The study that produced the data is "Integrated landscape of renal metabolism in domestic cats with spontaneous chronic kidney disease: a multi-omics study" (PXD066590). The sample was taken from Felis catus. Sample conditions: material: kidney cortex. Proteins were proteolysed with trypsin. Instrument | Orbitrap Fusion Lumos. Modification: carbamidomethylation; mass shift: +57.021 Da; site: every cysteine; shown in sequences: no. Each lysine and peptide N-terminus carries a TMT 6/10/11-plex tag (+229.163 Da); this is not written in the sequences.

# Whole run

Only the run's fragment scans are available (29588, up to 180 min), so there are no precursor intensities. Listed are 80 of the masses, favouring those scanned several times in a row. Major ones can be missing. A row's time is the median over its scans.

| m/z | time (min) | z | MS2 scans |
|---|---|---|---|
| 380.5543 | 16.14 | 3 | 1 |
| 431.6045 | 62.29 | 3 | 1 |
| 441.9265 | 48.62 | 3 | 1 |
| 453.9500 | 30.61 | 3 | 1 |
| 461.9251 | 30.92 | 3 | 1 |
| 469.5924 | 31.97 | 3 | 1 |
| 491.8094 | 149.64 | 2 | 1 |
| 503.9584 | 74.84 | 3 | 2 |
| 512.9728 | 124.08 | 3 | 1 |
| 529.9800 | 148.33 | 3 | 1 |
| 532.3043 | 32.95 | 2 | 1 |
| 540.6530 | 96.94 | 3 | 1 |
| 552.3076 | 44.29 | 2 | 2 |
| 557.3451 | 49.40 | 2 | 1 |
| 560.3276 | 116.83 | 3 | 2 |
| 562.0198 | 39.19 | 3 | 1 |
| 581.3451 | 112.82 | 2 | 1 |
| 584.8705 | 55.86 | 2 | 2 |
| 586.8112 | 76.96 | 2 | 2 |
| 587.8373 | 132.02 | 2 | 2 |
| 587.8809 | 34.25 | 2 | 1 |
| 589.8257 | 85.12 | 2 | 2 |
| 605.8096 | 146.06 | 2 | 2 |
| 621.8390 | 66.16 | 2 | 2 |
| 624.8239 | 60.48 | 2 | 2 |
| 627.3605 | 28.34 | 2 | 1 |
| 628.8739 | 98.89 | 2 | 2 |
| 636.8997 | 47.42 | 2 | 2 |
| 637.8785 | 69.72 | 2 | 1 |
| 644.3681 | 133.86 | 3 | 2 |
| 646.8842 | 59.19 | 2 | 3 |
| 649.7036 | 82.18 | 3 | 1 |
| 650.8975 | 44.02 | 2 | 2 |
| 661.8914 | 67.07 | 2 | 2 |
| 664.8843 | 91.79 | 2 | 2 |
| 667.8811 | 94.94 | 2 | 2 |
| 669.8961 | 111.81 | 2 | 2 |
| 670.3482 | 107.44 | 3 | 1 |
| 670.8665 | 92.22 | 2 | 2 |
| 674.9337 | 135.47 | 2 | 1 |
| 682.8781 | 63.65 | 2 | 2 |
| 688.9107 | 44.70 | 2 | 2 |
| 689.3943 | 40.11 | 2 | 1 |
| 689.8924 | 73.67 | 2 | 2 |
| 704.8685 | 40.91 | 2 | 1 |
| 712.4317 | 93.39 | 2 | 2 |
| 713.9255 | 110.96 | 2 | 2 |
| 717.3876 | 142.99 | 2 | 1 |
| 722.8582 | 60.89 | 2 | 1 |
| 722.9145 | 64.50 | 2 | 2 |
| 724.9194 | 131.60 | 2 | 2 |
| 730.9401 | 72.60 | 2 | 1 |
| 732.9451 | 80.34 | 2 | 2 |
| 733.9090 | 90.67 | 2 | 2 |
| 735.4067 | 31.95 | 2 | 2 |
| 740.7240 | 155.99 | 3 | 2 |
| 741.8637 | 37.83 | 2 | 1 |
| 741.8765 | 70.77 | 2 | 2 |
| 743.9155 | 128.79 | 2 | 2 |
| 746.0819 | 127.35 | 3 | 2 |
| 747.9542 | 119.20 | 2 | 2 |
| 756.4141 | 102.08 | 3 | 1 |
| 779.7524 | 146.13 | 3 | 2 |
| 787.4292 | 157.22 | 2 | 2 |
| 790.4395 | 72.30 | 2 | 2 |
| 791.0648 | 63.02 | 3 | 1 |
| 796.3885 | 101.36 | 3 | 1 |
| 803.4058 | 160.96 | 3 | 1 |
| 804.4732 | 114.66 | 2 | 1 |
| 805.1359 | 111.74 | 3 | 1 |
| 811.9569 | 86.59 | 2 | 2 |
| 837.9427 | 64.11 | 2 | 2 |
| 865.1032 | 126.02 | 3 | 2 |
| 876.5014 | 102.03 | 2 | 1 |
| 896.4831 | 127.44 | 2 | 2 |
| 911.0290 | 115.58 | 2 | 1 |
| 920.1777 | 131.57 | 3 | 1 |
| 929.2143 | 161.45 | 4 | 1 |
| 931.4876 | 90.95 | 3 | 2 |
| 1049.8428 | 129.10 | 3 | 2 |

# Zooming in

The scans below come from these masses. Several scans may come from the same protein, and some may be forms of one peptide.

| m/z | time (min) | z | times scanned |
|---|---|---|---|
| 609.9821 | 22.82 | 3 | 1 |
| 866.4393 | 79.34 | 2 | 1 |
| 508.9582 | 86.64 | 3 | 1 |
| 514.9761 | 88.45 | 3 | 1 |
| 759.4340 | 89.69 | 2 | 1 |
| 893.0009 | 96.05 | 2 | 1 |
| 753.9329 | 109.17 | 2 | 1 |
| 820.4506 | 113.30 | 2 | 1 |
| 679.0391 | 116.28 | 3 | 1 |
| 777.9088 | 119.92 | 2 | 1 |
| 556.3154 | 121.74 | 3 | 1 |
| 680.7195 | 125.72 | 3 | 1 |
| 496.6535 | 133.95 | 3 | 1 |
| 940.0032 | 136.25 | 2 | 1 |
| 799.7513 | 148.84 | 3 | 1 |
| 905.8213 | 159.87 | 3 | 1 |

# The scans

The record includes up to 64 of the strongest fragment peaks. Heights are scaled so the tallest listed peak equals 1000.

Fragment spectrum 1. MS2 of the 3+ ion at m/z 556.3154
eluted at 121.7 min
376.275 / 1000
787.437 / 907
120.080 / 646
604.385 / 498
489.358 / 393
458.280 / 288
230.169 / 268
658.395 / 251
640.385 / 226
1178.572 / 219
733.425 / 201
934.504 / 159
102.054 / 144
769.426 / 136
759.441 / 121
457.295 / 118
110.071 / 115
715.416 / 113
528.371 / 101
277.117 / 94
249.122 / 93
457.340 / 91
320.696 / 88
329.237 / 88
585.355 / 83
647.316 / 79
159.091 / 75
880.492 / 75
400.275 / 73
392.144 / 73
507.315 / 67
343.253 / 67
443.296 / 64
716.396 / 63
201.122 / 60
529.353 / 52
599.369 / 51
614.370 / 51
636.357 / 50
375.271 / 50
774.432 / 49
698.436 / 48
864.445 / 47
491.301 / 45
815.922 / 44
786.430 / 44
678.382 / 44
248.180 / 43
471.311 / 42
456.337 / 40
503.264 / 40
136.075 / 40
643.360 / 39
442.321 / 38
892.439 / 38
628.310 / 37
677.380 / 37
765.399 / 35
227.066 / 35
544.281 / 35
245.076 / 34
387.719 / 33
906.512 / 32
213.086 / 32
Match: VEVTEFEDIK
Confidence: very strong, 99%
Protein: SET nuclear proto-oncogene (SET, A0ABI8AGM5)
Identified fragments: 102.054 imm(E), 120.080 imm(F), 201.122 int. VT, 227.066 int. ED-18, 230.169 cleaved tag, 245.076 int. ED, 249.122 int. EF-28, 277.117 int. EF, 329.237 b1, 376.275 y1, 392.144 int. FED, 458.280 b2, 489.358 y2, 529.353 a3, 604.385 y3, 640.385 b4-18, 658.395 b4, 715.416 y4-18, 716.396 y4-17, 733.425 y4, 759.441 a5, 769.426 b5-18, 787.437 b5, 880.492 y5, 906.512 a6, 934.504 b6, 1178.572 b8

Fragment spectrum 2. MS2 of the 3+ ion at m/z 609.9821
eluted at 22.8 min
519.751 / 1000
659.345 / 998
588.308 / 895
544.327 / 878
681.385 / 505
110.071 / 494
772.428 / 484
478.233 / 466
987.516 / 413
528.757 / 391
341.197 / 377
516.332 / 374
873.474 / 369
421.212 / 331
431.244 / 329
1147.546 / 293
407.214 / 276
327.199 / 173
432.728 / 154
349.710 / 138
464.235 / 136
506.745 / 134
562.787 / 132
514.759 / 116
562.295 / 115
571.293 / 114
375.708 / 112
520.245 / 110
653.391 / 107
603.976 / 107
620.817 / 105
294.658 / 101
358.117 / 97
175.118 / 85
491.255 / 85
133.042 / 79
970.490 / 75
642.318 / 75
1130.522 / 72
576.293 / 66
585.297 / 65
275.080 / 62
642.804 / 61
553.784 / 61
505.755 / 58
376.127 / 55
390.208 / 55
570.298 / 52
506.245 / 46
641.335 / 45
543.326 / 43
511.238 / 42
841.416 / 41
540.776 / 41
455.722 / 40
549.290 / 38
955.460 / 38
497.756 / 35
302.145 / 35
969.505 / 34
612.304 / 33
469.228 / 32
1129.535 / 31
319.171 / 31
Match: SNIHCNTIAPTAGSR
Confidence: very strong, 99%
Protein: Ketoreductase domain-containing protein (HSD17B4, A0ABI7YHU8)
Identified fragments: 110.071 imm(H), 133.042 imm(C(cam)), 175.118 y1, 275.080 int. CN, 294.658 y6^2, 302.145 y3-17, 319.171 y3, 341.197 b4^2, 358.117 int. CNT-18, 376.127 int. CNT, 390.208 y4, 421.212 b5^2, 431.244 b2, 469.228 b6-18^2, 478.233 b6^2, 491.255 y5, 516.332 a3, 519.751 b7-18^2, 520.245 b7-17^2, 528.757 b7^2, 544.327 b3, 570.298 y6-18, 576.293 b8-18^2, 585.297 b8^2, 588.308 y6, 603.976 prec-18^3, 612.304 b9-17^2, 620.817 b9^2, 641.335 y7-18, 642.318 y7-17, 642.804 y12^2, 653.391 a4, 659.345 y7, 681.385 b4, 772.428 y8, 841.416 b5, 873.474 y9, 955.460 b6, 969.505 y10-18, 970.490 y10-17, 987.516 y10, 1129.535 y11-18, 1130.522 y11-17, 1147.546 y11

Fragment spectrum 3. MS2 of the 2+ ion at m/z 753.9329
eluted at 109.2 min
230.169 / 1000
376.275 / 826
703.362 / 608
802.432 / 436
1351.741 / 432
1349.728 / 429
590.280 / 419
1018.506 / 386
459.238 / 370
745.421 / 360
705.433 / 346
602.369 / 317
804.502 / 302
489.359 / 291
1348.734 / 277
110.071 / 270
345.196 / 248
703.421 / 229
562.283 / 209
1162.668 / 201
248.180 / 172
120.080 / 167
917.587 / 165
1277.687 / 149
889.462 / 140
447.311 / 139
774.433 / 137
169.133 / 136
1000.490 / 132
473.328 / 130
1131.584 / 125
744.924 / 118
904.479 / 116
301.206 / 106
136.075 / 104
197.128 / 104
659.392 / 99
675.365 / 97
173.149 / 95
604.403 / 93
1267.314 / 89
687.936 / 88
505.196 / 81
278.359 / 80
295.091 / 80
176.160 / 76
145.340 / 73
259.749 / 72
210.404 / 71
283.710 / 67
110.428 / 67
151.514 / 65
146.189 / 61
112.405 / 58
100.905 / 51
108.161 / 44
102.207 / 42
Match: DNMLVSELK
Confidence: very strong, 99%
Protein: Ubiquitin-like protein ISG15 (ISG15, B3IX46)
Identified fragments: 230.169 cleaved tag, 345.196 b1, 376.275 y1, 459.238 b2, 489.359 y2, 562.283 a3, 590.280 b3, 675.365 a4, 703.362 b4, 705.433 y4, 744.924 prec-18^2, 745.421 prec-17^2, 774.433 a5, 802.432 b5, 804.502 y5, 889.462 b6, 917.587 y6, 1000.490 b7-18, 1018.506 b7, 1131.584 b8, 1162.668 y8

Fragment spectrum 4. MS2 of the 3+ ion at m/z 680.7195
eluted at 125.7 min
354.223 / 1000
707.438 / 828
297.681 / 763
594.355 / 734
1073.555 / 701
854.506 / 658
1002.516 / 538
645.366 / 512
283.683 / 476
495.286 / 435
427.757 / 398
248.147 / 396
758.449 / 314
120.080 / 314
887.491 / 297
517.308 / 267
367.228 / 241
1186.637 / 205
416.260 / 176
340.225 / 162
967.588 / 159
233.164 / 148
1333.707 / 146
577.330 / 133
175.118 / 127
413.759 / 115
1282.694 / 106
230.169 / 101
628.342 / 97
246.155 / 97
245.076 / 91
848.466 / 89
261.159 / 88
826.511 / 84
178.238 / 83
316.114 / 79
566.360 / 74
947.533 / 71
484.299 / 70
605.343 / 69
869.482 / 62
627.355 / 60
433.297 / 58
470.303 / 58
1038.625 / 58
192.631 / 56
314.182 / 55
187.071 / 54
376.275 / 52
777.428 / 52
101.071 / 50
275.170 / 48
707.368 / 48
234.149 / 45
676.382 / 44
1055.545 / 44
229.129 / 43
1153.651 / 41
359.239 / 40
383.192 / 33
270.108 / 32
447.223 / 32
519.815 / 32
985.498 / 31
Match: HQVLFIADEIQTGLAR
Confidence: very strong, 99%
Protein: Ornithine aminotransferase (OAT, A0ABI7WPF8)
Identified fragments: 101.071 imm(Q), 120.080 imm(F), 175.118 y1, 187.071 int. AD, 229.129 y2-17, 230.169 cleaved tag, 233.164 int. LF-28, 245.076 int. DE, 246.155 y2, 248.147 b2^2, 261.159 int. LF, 297.681 b3^2, 314.182 y6-18^2, 316.114 int. ADE, 354.223 b4^2, 359.239 y3, 367.228 b1, 416.260 y4, 427.757 b5^2, 447.223 int. FIAD, 484.299 b6^2, 495.286 b2, 517.308 y5, 519.815 b7^2, 566.360 a3, 577.330 b8^2, 594.355 b3, 627.355 y6-18, 628.342 y6-17, 645.366 y6, 707.438 b4, 758.449 y7, 826.511 a5, 854.506 b5, 869.482 y8-18, 887.491 y8, 967.588 b6, 985.498 y9-17, 1002.516 y9, 1038.625 b7, 1055.545 y10-18, 1073.555 y10, 1153.651 b8, 1186.637 y11, 1282.694 b9, 1333.707 y12

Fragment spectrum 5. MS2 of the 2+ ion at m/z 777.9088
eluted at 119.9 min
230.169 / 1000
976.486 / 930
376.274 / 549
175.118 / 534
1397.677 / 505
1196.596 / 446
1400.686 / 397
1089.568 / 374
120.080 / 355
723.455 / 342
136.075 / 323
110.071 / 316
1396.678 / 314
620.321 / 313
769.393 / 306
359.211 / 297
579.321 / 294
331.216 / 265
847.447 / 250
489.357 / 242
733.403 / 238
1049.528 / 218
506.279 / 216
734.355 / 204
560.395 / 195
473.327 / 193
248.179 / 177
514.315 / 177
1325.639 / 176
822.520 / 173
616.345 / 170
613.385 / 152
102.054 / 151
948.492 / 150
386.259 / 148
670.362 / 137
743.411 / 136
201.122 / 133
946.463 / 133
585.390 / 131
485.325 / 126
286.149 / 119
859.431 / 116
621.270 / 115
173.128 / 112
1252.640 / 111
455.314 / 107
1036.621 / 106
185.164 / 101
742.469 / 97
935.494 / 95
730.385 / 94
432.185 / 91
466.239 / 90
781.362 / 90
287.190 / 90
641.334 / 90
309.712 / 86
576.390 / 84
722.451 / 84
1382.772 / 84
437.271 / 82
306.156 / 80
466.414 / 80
Match: EFNLNELYQR
Confidence: very strong, 99%
Protein: Thioredoxin-related transmembrane protein 2 (TMX2, A0ABI7ZWA2)
Identified fragments: 102.054 imm(E), 120.080 imm(F), 136.075 imm(Y), 175.118 y1, 230.169 cleaved tag, 286.149 y2-17, 331.216 a1, 359.211 b1, 466.239 y3, 506.279 b2, 579.321 y4, 620.321 b3, 733.403 b4, 769.393 prec-17^2, 847.447 b5, 935.494 y7, 948.492 a6, 976.486 b6, 1049.528 y8, 1089.568 b7, 1196.596 y9, 1252.640 b8

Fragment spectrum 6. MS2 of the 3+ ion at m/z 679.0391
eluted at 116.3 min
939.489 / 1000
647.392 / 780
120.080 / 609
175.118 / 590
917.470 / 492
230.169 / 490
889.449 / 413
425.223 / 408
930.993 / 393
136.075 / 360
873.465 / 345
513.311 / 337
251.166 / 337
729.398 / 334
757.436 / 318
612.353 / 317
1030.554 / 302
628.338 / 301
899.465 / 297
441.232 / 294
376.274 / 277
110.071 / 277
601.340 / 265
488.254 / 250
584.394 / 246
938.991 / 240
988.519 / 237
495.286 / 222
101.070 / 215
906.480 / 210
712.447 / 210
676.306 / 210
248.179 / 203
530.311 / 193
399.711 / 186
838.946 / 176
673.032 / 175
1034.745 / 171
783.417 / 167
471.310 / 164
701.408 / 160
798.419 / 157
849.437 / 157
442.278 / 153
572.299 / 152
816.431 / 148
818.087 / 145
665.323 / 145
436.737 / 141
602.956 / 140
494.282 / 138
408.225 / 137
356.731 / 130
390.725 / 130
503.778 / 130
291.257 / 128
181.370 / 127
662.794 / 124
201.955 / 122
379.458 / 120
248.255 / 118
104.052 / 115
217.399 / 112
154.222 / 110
Match: EELQSTLVFEEIGRR
Confidence: very strong, 99%
Protein: Ketoreductase domain-containing protein (HSD17B4, A0ABI7YHU8)
Identified fragments: 101.070 imm(Q), 120.080 imm(F), 175.118 y1, 230.169 cleaved tag, 251.166 y4^2, 488.254 b2, 494.282 y8-18^2, 601.340 b3, 612.353 y5-18, 673.032 prec-18^3, 729.398 b4, 798.419 b5-18, 816.431 b5, 838.946 y14^2, 889.449 y7-17, 899.465 b6-18, 906.480 y7, 917.470 b6, 930.993 b14^2, 988.519 y8-17, 1030.554 b7

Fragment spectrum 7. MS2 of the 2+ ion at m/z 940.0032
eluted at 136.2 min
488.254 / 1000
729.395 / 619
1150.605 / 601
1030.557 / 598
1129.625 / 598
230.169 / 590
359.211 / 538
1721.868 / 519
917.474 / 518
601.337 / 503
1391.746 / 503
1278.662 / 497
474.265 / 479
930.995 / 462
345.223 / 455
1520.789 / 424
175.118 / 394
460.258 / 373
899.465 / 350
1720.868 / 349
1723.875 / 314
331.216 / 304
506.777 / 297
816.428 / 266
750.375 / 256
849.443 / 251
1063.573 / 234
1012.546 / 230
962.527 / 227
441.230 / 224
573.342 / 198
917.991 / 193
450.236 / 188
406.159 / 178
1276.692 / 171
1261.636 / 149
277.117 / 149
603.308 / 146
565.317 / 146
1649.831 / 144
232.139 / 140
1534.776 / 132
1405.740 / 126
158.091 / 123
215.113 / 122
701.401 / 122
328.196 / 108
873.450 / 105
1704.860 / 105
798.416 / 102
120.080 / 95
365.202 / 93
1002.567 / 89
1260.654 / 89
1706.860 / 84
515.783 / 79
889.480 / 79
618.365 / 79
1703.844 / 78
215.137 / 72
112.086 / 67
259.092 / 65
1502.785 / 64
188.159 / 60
Relative to scan 6, the neutral mass is about 156.10 Da lighter. Recurring here: that scan's b2, b3, b4, b5, b6, b7 and y1. Moved by the same mass: that scan's y7 to 750.375 (y6 here).
Match: EELQSTLVFEEIGR
Confidence: very strong, 99%
Protein: Ketoreductase domain-containing protein (HSD17B4, A0ABI7YHU8)
Identified fragments: 112.086 imm(R-17), 120.080 imm(F), 158.091 y1-17, 175.118 y1, 215.113 y2-17, 215.137 int. TL, 230.169 cleaved tag, 232.139 y2, 259.092 int. EE, 277.117 int. FE, 328.196 y3-17, 331.216 a1, 345.223 y3, 359.211 b1, 406.159 int. FEE, 460.258 a2, 474.265 y4, 488.254 b2, 573.342 a3, 601.337 b3, 603.308 y5, 701.401 a4, 729.395 b4, 750.375 y6, 798.416 b5-18, 816.428 b5, 849.443 y7, 889.480 a6, 899.465 b6-18, 917.474 b6, 930.995 prec-18^2, 962.527 y8, 1002.567 a7, 1012.546 b7-18, 1030.557 b7, 1063.573 y9, 1129.625 b8, 1150.605 y10, 1260.654 y11-18, 1261.636 y11-17, 1276.692 b9, 1278.662 y11, 1391.746 y12, 1405.740 b10, 1502.785 y13-18, 1520.789 y13, 1534.776 b11

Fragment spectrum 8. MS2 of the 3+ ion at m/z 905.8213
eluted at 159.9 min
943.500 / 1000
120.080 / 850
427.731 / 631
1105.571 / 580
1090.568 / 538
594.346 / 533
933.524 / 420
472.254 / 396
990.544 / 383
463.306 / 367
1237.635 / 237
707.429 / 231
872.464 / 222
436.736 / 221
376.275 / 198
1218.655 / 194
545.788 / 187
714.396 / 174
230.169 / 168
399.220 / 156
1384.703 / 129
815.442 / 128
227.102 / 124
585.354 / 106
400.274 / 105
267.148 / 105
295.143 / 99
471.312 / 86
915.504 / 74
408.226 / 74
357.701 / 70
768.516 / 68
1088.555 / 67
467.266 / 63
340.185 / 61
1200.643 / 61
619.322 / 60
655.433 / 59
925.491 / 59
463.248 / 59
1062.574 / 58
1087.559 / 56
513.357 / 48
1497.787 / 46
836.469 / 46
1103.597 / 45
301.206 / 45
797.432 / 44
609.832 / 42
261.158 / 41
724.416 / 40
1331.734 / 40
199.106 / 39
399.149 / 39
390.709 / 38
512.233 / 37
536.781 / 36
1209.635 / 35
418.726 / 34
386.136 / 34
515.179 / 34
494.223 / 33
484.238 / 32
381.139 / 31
Match: AVANETGAFFFLIN[Deamidated]GPEIMSK
Confidence: very strong, 99%
Protein: Transitional endoplasmic reticulum ATPase (VCP, A0ABI7XMA1)
Identified fragments: 120.080 imm(F), 199.106 int. PE-28, 227.102 int. PE, 230.169 cleaved tag, 261.158 int. FL, 267.148 int. FF-28, 295.143 int. FF, 301.206 b1, 340.185 int. PEI, 376.275 y1, 399.149 int. N[Deamidated]GPE, 399.220 int. LIN[Deamidated]G, 400.274 b2, 408.226 int. FFL, 463.306 y2, 467.266 y6^2, 471.312 b3, 585.354 b4, 594.346 y3, 609.832 y9^2, 707.429 y4, 714.396 b5, 797.432 b6-18, 815.442 b6, 836.469 y5, 872.464 b7, 915.504 a8, 925.491 b8-18, 933.524 y6, 943.500 b8, 990.544 y7, 1062.574 a9, 1087.559 y8-18, 1088.555 y8-17, 1090.568 b9, 1105.571 y8, 1200.643 y9-18, 1209.635 a10, 1218.655 y9, 1237.635 b10, 1331.734 y10, 1384.703 b11, 1497.787 b12

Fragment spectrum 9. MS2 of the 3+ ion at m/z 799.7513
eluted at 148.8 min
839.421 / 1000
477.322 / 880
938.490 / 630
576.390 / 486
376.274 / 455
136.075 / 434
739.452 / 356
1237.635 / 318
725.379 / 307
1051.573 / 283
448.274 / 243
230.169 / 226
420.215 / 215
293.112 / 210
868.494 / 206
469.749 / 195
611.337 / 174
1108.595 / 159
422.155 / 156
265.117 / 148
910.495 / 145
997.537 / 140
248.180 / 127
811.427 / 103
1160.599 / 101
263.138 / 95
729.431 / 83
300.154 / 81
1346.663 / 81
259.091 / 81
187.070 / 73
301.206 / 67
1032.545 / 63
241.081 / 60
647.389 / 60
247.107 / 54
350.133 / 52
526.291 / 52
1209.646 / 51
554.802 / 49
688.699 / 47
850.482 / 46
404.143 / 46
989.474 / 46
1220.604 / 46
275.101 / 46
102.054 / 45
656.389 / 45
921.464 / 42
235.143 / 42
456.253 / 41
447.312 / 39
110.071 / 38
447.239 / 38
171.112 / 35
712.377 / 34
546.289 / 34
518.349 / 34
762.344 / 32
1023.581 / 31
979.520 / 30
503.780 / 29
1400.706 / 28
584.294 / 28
Match: AFYNNVLGEYEEYVTK
Confidence: very strong, 99%
Protein: Ornithine aminotransferase (OAT, A0ABI7WPF8)
Identified fragments: 102.054 imm(E), 136.075 imm(Y), 171.112 int. LG, 187.070 int. GE, 230.169 cleaved tag, 235.143 int. YV-28, 241.081 int. EE-18, 259.091 int. EE, 263.138 int. YV, 265.117 int. EY-28, 275.101 int. EY-18, 293.112 int. EY, 300.154 int. LGE, 301.206 b1, 350.133 int. GEY, 376.274 y1, 404.143 int. EYE-18, 422.155 int. EYE, 448.274 b2, 477.322 y2, 576.390 y3, 611.337 b3, 725.379 b4, 739.452 y4, 811.427 a5, 839.421 b5, 850.482 y5-18, 868.494 y5, 910.495 a6, 921.464 b6-17, 938.490 b6, 979.520 y6-18, 997.537 y6, 1023.581 a7, 1051.573 b7, 1108.595 b8, 1160.599 y7, 1209.646 a9, 1220.604 b9-17, 1237.635 b9, 1346.663 y9, 1400.706 b10

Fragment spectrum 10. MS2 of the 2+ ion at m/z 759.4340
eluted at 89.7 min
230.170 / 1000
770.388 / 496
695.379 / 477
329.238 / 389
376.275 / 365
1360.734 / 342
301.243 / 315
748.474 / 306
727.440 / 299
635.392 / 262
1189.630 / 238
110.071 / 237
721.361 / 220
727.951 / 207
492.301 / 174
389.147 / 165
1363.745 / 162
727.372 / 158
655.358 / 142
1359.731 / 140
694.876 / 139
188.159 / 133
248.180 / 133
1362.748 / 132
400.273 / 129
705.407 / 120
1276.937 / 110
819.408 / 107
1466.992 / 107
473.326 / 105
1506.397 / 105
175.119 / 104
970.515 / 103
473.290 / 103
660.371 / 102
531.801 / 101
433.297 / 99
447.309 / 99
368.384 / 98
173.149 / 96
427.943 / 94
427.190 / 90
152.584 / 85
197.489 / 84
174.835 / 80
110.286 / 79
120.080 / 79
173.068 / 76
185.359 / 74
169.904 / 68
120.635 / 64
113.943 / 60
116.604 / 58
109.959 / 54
Match: VYYDISTAK
Confidence: very strong, 99%
Protein: Rho-associated protein kinase 2 (ROCK2, A0ABI7XT01)
Identified fragments: 230.170 cleaved tag, 301.243 a1, 329.238 b1, 376.275 y1, 447.309 y2, 492.301 b2, 635.392 y4, 655.358 b3, 748.474 y5, 770.388 b4, 970.515 b6, 1189.630 y8

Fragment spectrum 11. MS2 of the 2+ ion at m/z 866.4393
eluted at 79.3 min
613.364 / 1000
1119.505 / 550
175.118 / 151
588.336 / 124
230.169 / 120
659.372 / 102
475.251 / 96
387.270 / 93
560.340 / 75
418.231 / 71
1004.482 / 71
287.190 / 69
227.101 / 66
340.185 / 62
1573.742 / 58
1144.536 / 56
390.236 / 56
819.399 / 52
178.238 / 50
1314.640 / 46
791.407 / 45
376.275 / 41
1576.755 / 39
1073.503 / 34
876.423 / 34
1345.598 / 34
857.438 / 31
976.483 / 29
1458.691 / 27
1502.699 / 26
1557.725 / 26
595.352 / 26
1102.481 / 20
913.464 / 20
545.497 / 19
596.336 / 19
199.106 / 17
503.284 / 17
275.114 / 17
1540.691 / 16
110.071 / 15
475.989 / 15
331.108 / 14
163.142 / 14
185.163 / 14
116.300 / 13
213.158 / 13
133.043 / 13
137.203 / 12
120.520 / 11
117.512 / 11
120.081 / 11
Match: GMGLACGQDPELVR
Confidence: very strong, 99%
Protein: Dihydropyrimidine dehydrogenase [NADP(+)] (DPYD, A0ABI7YEE6)
Identified fragments: 133.043 imm(C(cam)), 175.118 y1, 185.163 int. LV-28, 199.106 int. PE-28, 213.158 int. LV, 227.101 int. PE, 230.169 cleaved tag, 287.190 b1, 340.185 int. PEL, 387.270 y3, 390.236 a2, 418.231 b2, 475.251 b3, 560.340 a4, 588.336 b4, 595.352 y5-18, 596.336 y5-17, 613.364 y5, 659.372 b5, 791.407 a6, 819.399 b6, 857.438 prec-18^2, 876.423 b7, 913.464 y8, 976.483 a8, 1004.482 b8, 1073.503 y9, 1102.481 b9-17, 1119.505 b9, 1144.536 y10, 1314.640 y12, 1345.598 b11, 1458.691 b12

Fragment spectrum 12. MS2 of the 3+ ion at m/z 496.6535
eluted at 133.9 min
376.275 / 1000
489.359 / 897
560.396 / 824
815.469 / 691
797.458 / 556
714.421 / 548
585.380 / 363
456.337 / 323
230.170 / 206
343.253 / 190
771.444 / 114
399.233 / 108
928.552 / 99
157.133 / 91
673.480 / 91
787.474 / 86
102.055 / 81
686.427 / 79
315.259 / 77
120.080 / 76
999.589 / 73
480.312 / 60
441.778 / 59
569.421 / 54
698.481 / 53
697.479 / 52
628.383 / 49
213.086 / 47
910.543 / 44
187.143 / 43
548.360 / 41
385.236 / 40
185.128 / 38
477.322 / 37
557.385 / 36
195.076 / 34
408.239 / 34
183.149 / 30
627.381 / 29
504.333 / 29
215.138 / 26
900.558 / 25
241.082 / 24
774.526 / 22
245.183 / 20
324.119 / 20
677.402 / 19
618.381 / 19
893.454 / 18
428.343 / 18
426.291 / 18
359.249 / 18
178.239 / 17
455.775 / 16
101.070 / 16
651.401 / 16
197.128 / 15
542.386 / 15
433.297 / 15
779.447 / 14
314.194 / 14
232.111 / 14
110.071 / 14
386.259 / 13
Match: IIEETLALK
Confidence: very strong, 99%
Protein: Arp2/3 complex 34 kDa subunit (ARPC2, A0ABI7YXA9)
Identified fragments: 102.055 imm(E), 157.133 int. LA-28, 185.128 int. LA, 187.143 int. TL-28, 197.128 int. TL-18, 215.138 int. TL, 230.170 cleaved tag, 245.183 y2^2, 315.259 a1, 343.253 b1, 359.249 y1-17, 376.275 y1, 428.343 a2, 456.337 b2, 489.359 y2, 542.386 y3-18, 557.385 a3, 560.396 y3, 585.380 b3, 673.480 y4, 686.427 a4, 714.421 b4, 774.526 y5, 787.474 a5, 797.458 b5-18, 815.469 b5, 900.558 a6, 910.543 b6-18, 928.552 b6, 999.589 b7

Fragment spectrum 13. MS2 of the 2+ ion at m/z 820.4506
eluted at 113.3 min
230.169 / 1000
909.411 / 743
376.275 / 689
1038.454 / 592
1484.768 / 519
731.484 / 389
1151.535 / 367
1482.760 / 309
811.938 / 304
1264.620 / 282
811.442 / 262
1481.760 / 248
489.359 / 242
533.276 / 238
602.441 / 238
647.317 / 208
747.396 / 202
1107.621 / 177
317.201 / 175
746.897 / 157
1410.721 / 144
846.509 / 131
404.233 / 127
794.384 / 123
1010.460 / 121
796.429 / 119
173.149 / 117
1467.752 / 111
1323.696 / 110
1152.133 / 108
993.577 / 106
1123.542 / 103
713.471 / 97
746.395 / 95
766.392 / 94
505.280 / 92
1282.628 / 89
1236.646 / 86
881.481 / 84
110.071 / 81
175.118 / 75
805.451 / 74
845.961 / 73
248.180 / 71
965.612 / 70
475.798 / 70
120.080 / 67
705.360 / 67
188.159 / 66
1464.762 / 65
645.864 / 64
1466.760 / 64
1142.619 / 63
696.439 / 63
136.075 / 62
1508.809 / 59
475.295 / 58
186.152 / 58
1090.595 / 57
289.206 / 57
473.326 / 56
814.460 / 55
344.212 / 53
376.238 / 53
Match: SSENFDELLK
Confidence: very strong, 99%
Protein: Cellular retinoic acid binding protein 1 (CRABP1, A0ABI7YFG4)
Identified fragments: 120.080 imm(F), 230.169 cleaved tag, 289.206 a1, 317.201 b1, 376.238 a2, 376.275 y1, 404.233 b2, 489.359 y2, 505.280 a3, 533.276 b3, 602.441 y3, 647.317 b4, 713.471 y4-18, 731.484 y4, 766.392 a5, 794.384 b5, 811.442 prec-18^2, 811.938 prec-17^2, 846.509 y5, 909.411 b6, 993.577 y6, 1010.460 a7, 1038.454 b7, 1090.595 y7-17, 1107.621 y7, 1123.542 a8, 1151.535 b8, 1264.620 b9, 1323.696 y9

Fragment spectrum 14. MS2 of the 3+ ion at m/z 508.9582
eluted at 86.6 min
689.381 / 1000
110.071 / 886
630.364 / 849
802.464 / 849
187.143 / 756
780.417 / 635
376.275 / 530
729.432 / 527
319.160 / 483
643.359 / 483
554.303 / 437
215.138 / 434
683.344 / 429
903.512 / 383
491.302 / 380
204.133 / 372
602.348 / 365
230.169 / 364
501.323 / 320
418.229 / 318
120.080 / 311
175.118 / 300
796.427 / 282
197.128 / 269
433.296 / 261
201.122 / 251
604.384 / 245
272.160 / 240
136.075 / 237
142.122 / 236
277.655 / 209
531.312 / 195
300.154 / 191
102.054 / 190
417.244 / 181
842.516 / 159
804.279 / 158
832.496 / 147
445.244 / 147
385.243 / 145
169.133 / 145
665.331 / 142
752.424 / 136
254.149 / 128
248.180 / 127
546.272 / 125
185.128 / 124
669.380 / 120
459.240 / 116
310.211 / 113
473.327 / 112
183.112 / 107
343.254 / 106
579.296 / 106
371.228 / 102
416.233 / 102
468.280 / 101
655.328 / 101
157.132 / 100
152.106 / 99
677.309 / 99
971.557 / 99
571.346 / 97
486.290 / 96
Match: VTAEVIEHLER
Confidence: very strong, 99%
Protein: Glutamyl-tRNA(Gln) amidotransferase subunit C, mitochondrial (GATC, A0ABI8A0W5)
Identified fragments: 102.054 imm(E), 110.071 imm(H), 175.118 y1, 230.169 cleaved tag, 277.655 y4^2, 300.154 int. AEV, 417.244 y3, 473.327 a3, 501.323 b3, 554.303 y4, 602.348 b9-18^2, 630.364 b4, 665.331 y5-18, 683.344 y5, 729.432 b5, 796.427 y6, 842.516 b6, 971.557 b7

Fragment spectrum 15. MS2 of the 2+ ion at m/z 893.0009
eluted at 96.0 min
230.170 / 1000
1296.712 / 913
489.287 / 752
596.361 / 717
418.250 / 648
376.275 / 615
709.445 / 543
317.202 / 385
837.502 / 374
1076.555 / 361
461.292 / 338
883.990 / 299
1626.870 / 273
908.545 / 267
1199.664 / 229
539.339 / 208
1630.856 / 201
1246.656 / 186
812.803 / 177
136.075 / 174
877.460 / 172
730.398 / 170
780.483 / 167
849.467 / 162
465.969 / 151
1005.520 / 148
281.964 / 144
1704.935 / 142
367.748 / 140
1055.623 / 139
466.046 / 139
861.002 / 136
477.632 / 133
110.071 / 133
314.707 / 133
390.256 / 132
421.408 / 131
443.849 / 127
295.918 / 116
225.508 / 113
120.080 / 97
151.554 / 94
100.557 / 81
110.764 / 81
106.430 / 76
Match: STAPSGFAGAIGYK
Confidence: very strong, 99%
Protein: Ketoreductase domain-containing protein (HSD17B4, A0ABI7YHU8)
Identified fragments: 120.080 imm(F), 136.075 imm(Y), 230.170 cleaved tag, 317.202 b1, 376.275 y1, 390.256 a2, 418.250 b2, 461.292 a3, 489.287 b3, 539.339 y2, 596.361 y3, 709.445 y4, 730.398 b6, 780.483 y5, 837.502 y6, 849.467 a7, 877.460 b7, 883.990 prec-18^2, 908.545 y7, 1005.520 b9, 1076.555 b10, 1199.664 y10, 1246.656 b12, 1296.712 y11

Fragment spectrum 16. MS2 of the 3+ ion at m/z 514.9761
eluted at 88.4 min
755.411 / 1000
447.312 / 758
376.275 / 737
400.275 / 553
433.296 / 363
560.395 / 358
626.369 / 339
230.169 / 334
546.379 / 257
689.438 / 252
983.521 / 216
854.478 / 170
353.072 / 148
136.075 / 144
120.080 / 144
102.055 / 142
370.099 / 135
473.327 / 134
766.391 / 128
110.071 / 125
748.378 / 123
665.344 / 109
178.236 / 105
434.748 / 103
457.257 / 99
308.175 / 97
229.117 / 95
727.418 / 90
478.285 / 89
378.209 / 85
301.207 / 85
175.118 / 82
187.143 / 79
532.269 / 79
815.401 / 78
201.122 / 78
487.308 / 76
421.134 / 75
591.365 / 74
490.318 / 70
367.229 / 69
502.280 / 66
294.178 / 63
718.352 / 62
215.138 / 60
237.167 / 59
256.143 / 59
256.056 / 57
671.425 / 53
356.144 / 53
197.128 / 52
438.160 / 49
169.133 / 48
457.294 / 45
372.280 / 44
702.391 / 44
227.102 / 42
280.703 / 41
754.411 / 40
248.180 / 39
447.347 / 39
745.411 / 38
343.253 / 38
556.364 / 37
Match: AVPEEVELAK
Confidence: very strong, 99%
Protein: Dihydropyrimidine dehydrogenase [NADP(+)] (DPYD, A0ABI7YEE6)
Identified fragments: 102.055 imm(E), 169.133 int. VP-28, 197.128 int. VP, 201.122 int. EV-28, 227.102 int. PE, 229.117 int. EV, 230.169 cleaved tag, 280.703 y3^2, 301.207 b1, 356.144 int. PEE, 372.280 a2, 376.275 y1, 400.275 b2, 447.312 y2, 560.395 y3, 626.369 b4, 671.425 y4-18, 689.438 y4, 727.418 a5, 755.411 b5, 854.478 b6, 983.521 b7

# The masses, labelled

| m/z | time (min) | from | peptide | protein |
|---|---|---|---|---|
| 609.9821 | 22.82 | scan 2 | SNIHCNTIAPTAGSR | HSD17B4 |
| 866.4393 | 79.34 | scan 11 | GMGLACGQDPELVR | DPYD |
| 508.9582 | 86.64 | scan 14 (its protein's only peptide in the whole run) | VTAEVIEHLER | GATC (rests on one peptide) |
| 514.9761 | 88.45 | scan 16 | AVPEEVELAK | DPYD |
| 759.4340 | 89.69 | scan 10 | VYYDISTAK | ROCK2 |
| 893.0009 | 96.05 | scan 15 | STAPSGFAGAIGYK | HSD17B4 |
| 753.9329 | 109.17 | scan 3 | DNMLVSELK | ISG15 |
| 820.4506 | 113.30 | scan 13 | SSENFDELLK | CRABP1 |
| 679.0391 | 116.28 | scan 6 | EELQSTLVFEEIGRR | HSD17B4 |
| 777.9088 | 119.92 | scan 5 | EFNLNELYQR | TMX2 |
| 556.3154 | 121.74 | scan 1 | VEVTEFEDIK | SET |
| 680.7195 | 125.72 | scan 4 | HQVLFIADEIQTGLAR | OAT |
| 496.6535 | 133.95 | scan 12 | IIEETLALK | ARPC2 |
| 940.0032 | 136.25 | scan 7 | EELQSTLVFEEIGR | HSD17B4 |
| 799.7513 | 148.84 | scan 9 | AFYNNVLGEYEEYVTK | OAT |
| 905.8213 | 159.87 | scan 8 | AVANETGAFFFLIN[Deamidated]GPEIMSK | VCP |

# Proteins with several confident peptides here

- Scans 2, 6, 7 and 15: 4 peptides of Ketoreductase domain-containing protein (HSD17B4, A0ABI7YHU8). These scans cover residues 185-199, 318-331 and 640-654 of its 756 residues.
- Scans 4 and 9: 2 peptides of Ornithine aminotransferase (OAT, A0ABI7WPF8). These scans cover residues 114-129 and 256-271 of its 439 residues.
- Scans 11 and 16: 2 peptides of Dihydropyrimidine dehydrogenase [NADP(+)] (DPYD, A0ABI7YEE6). These scans cover residues 372-381 and 679-692 of its 1045 residues.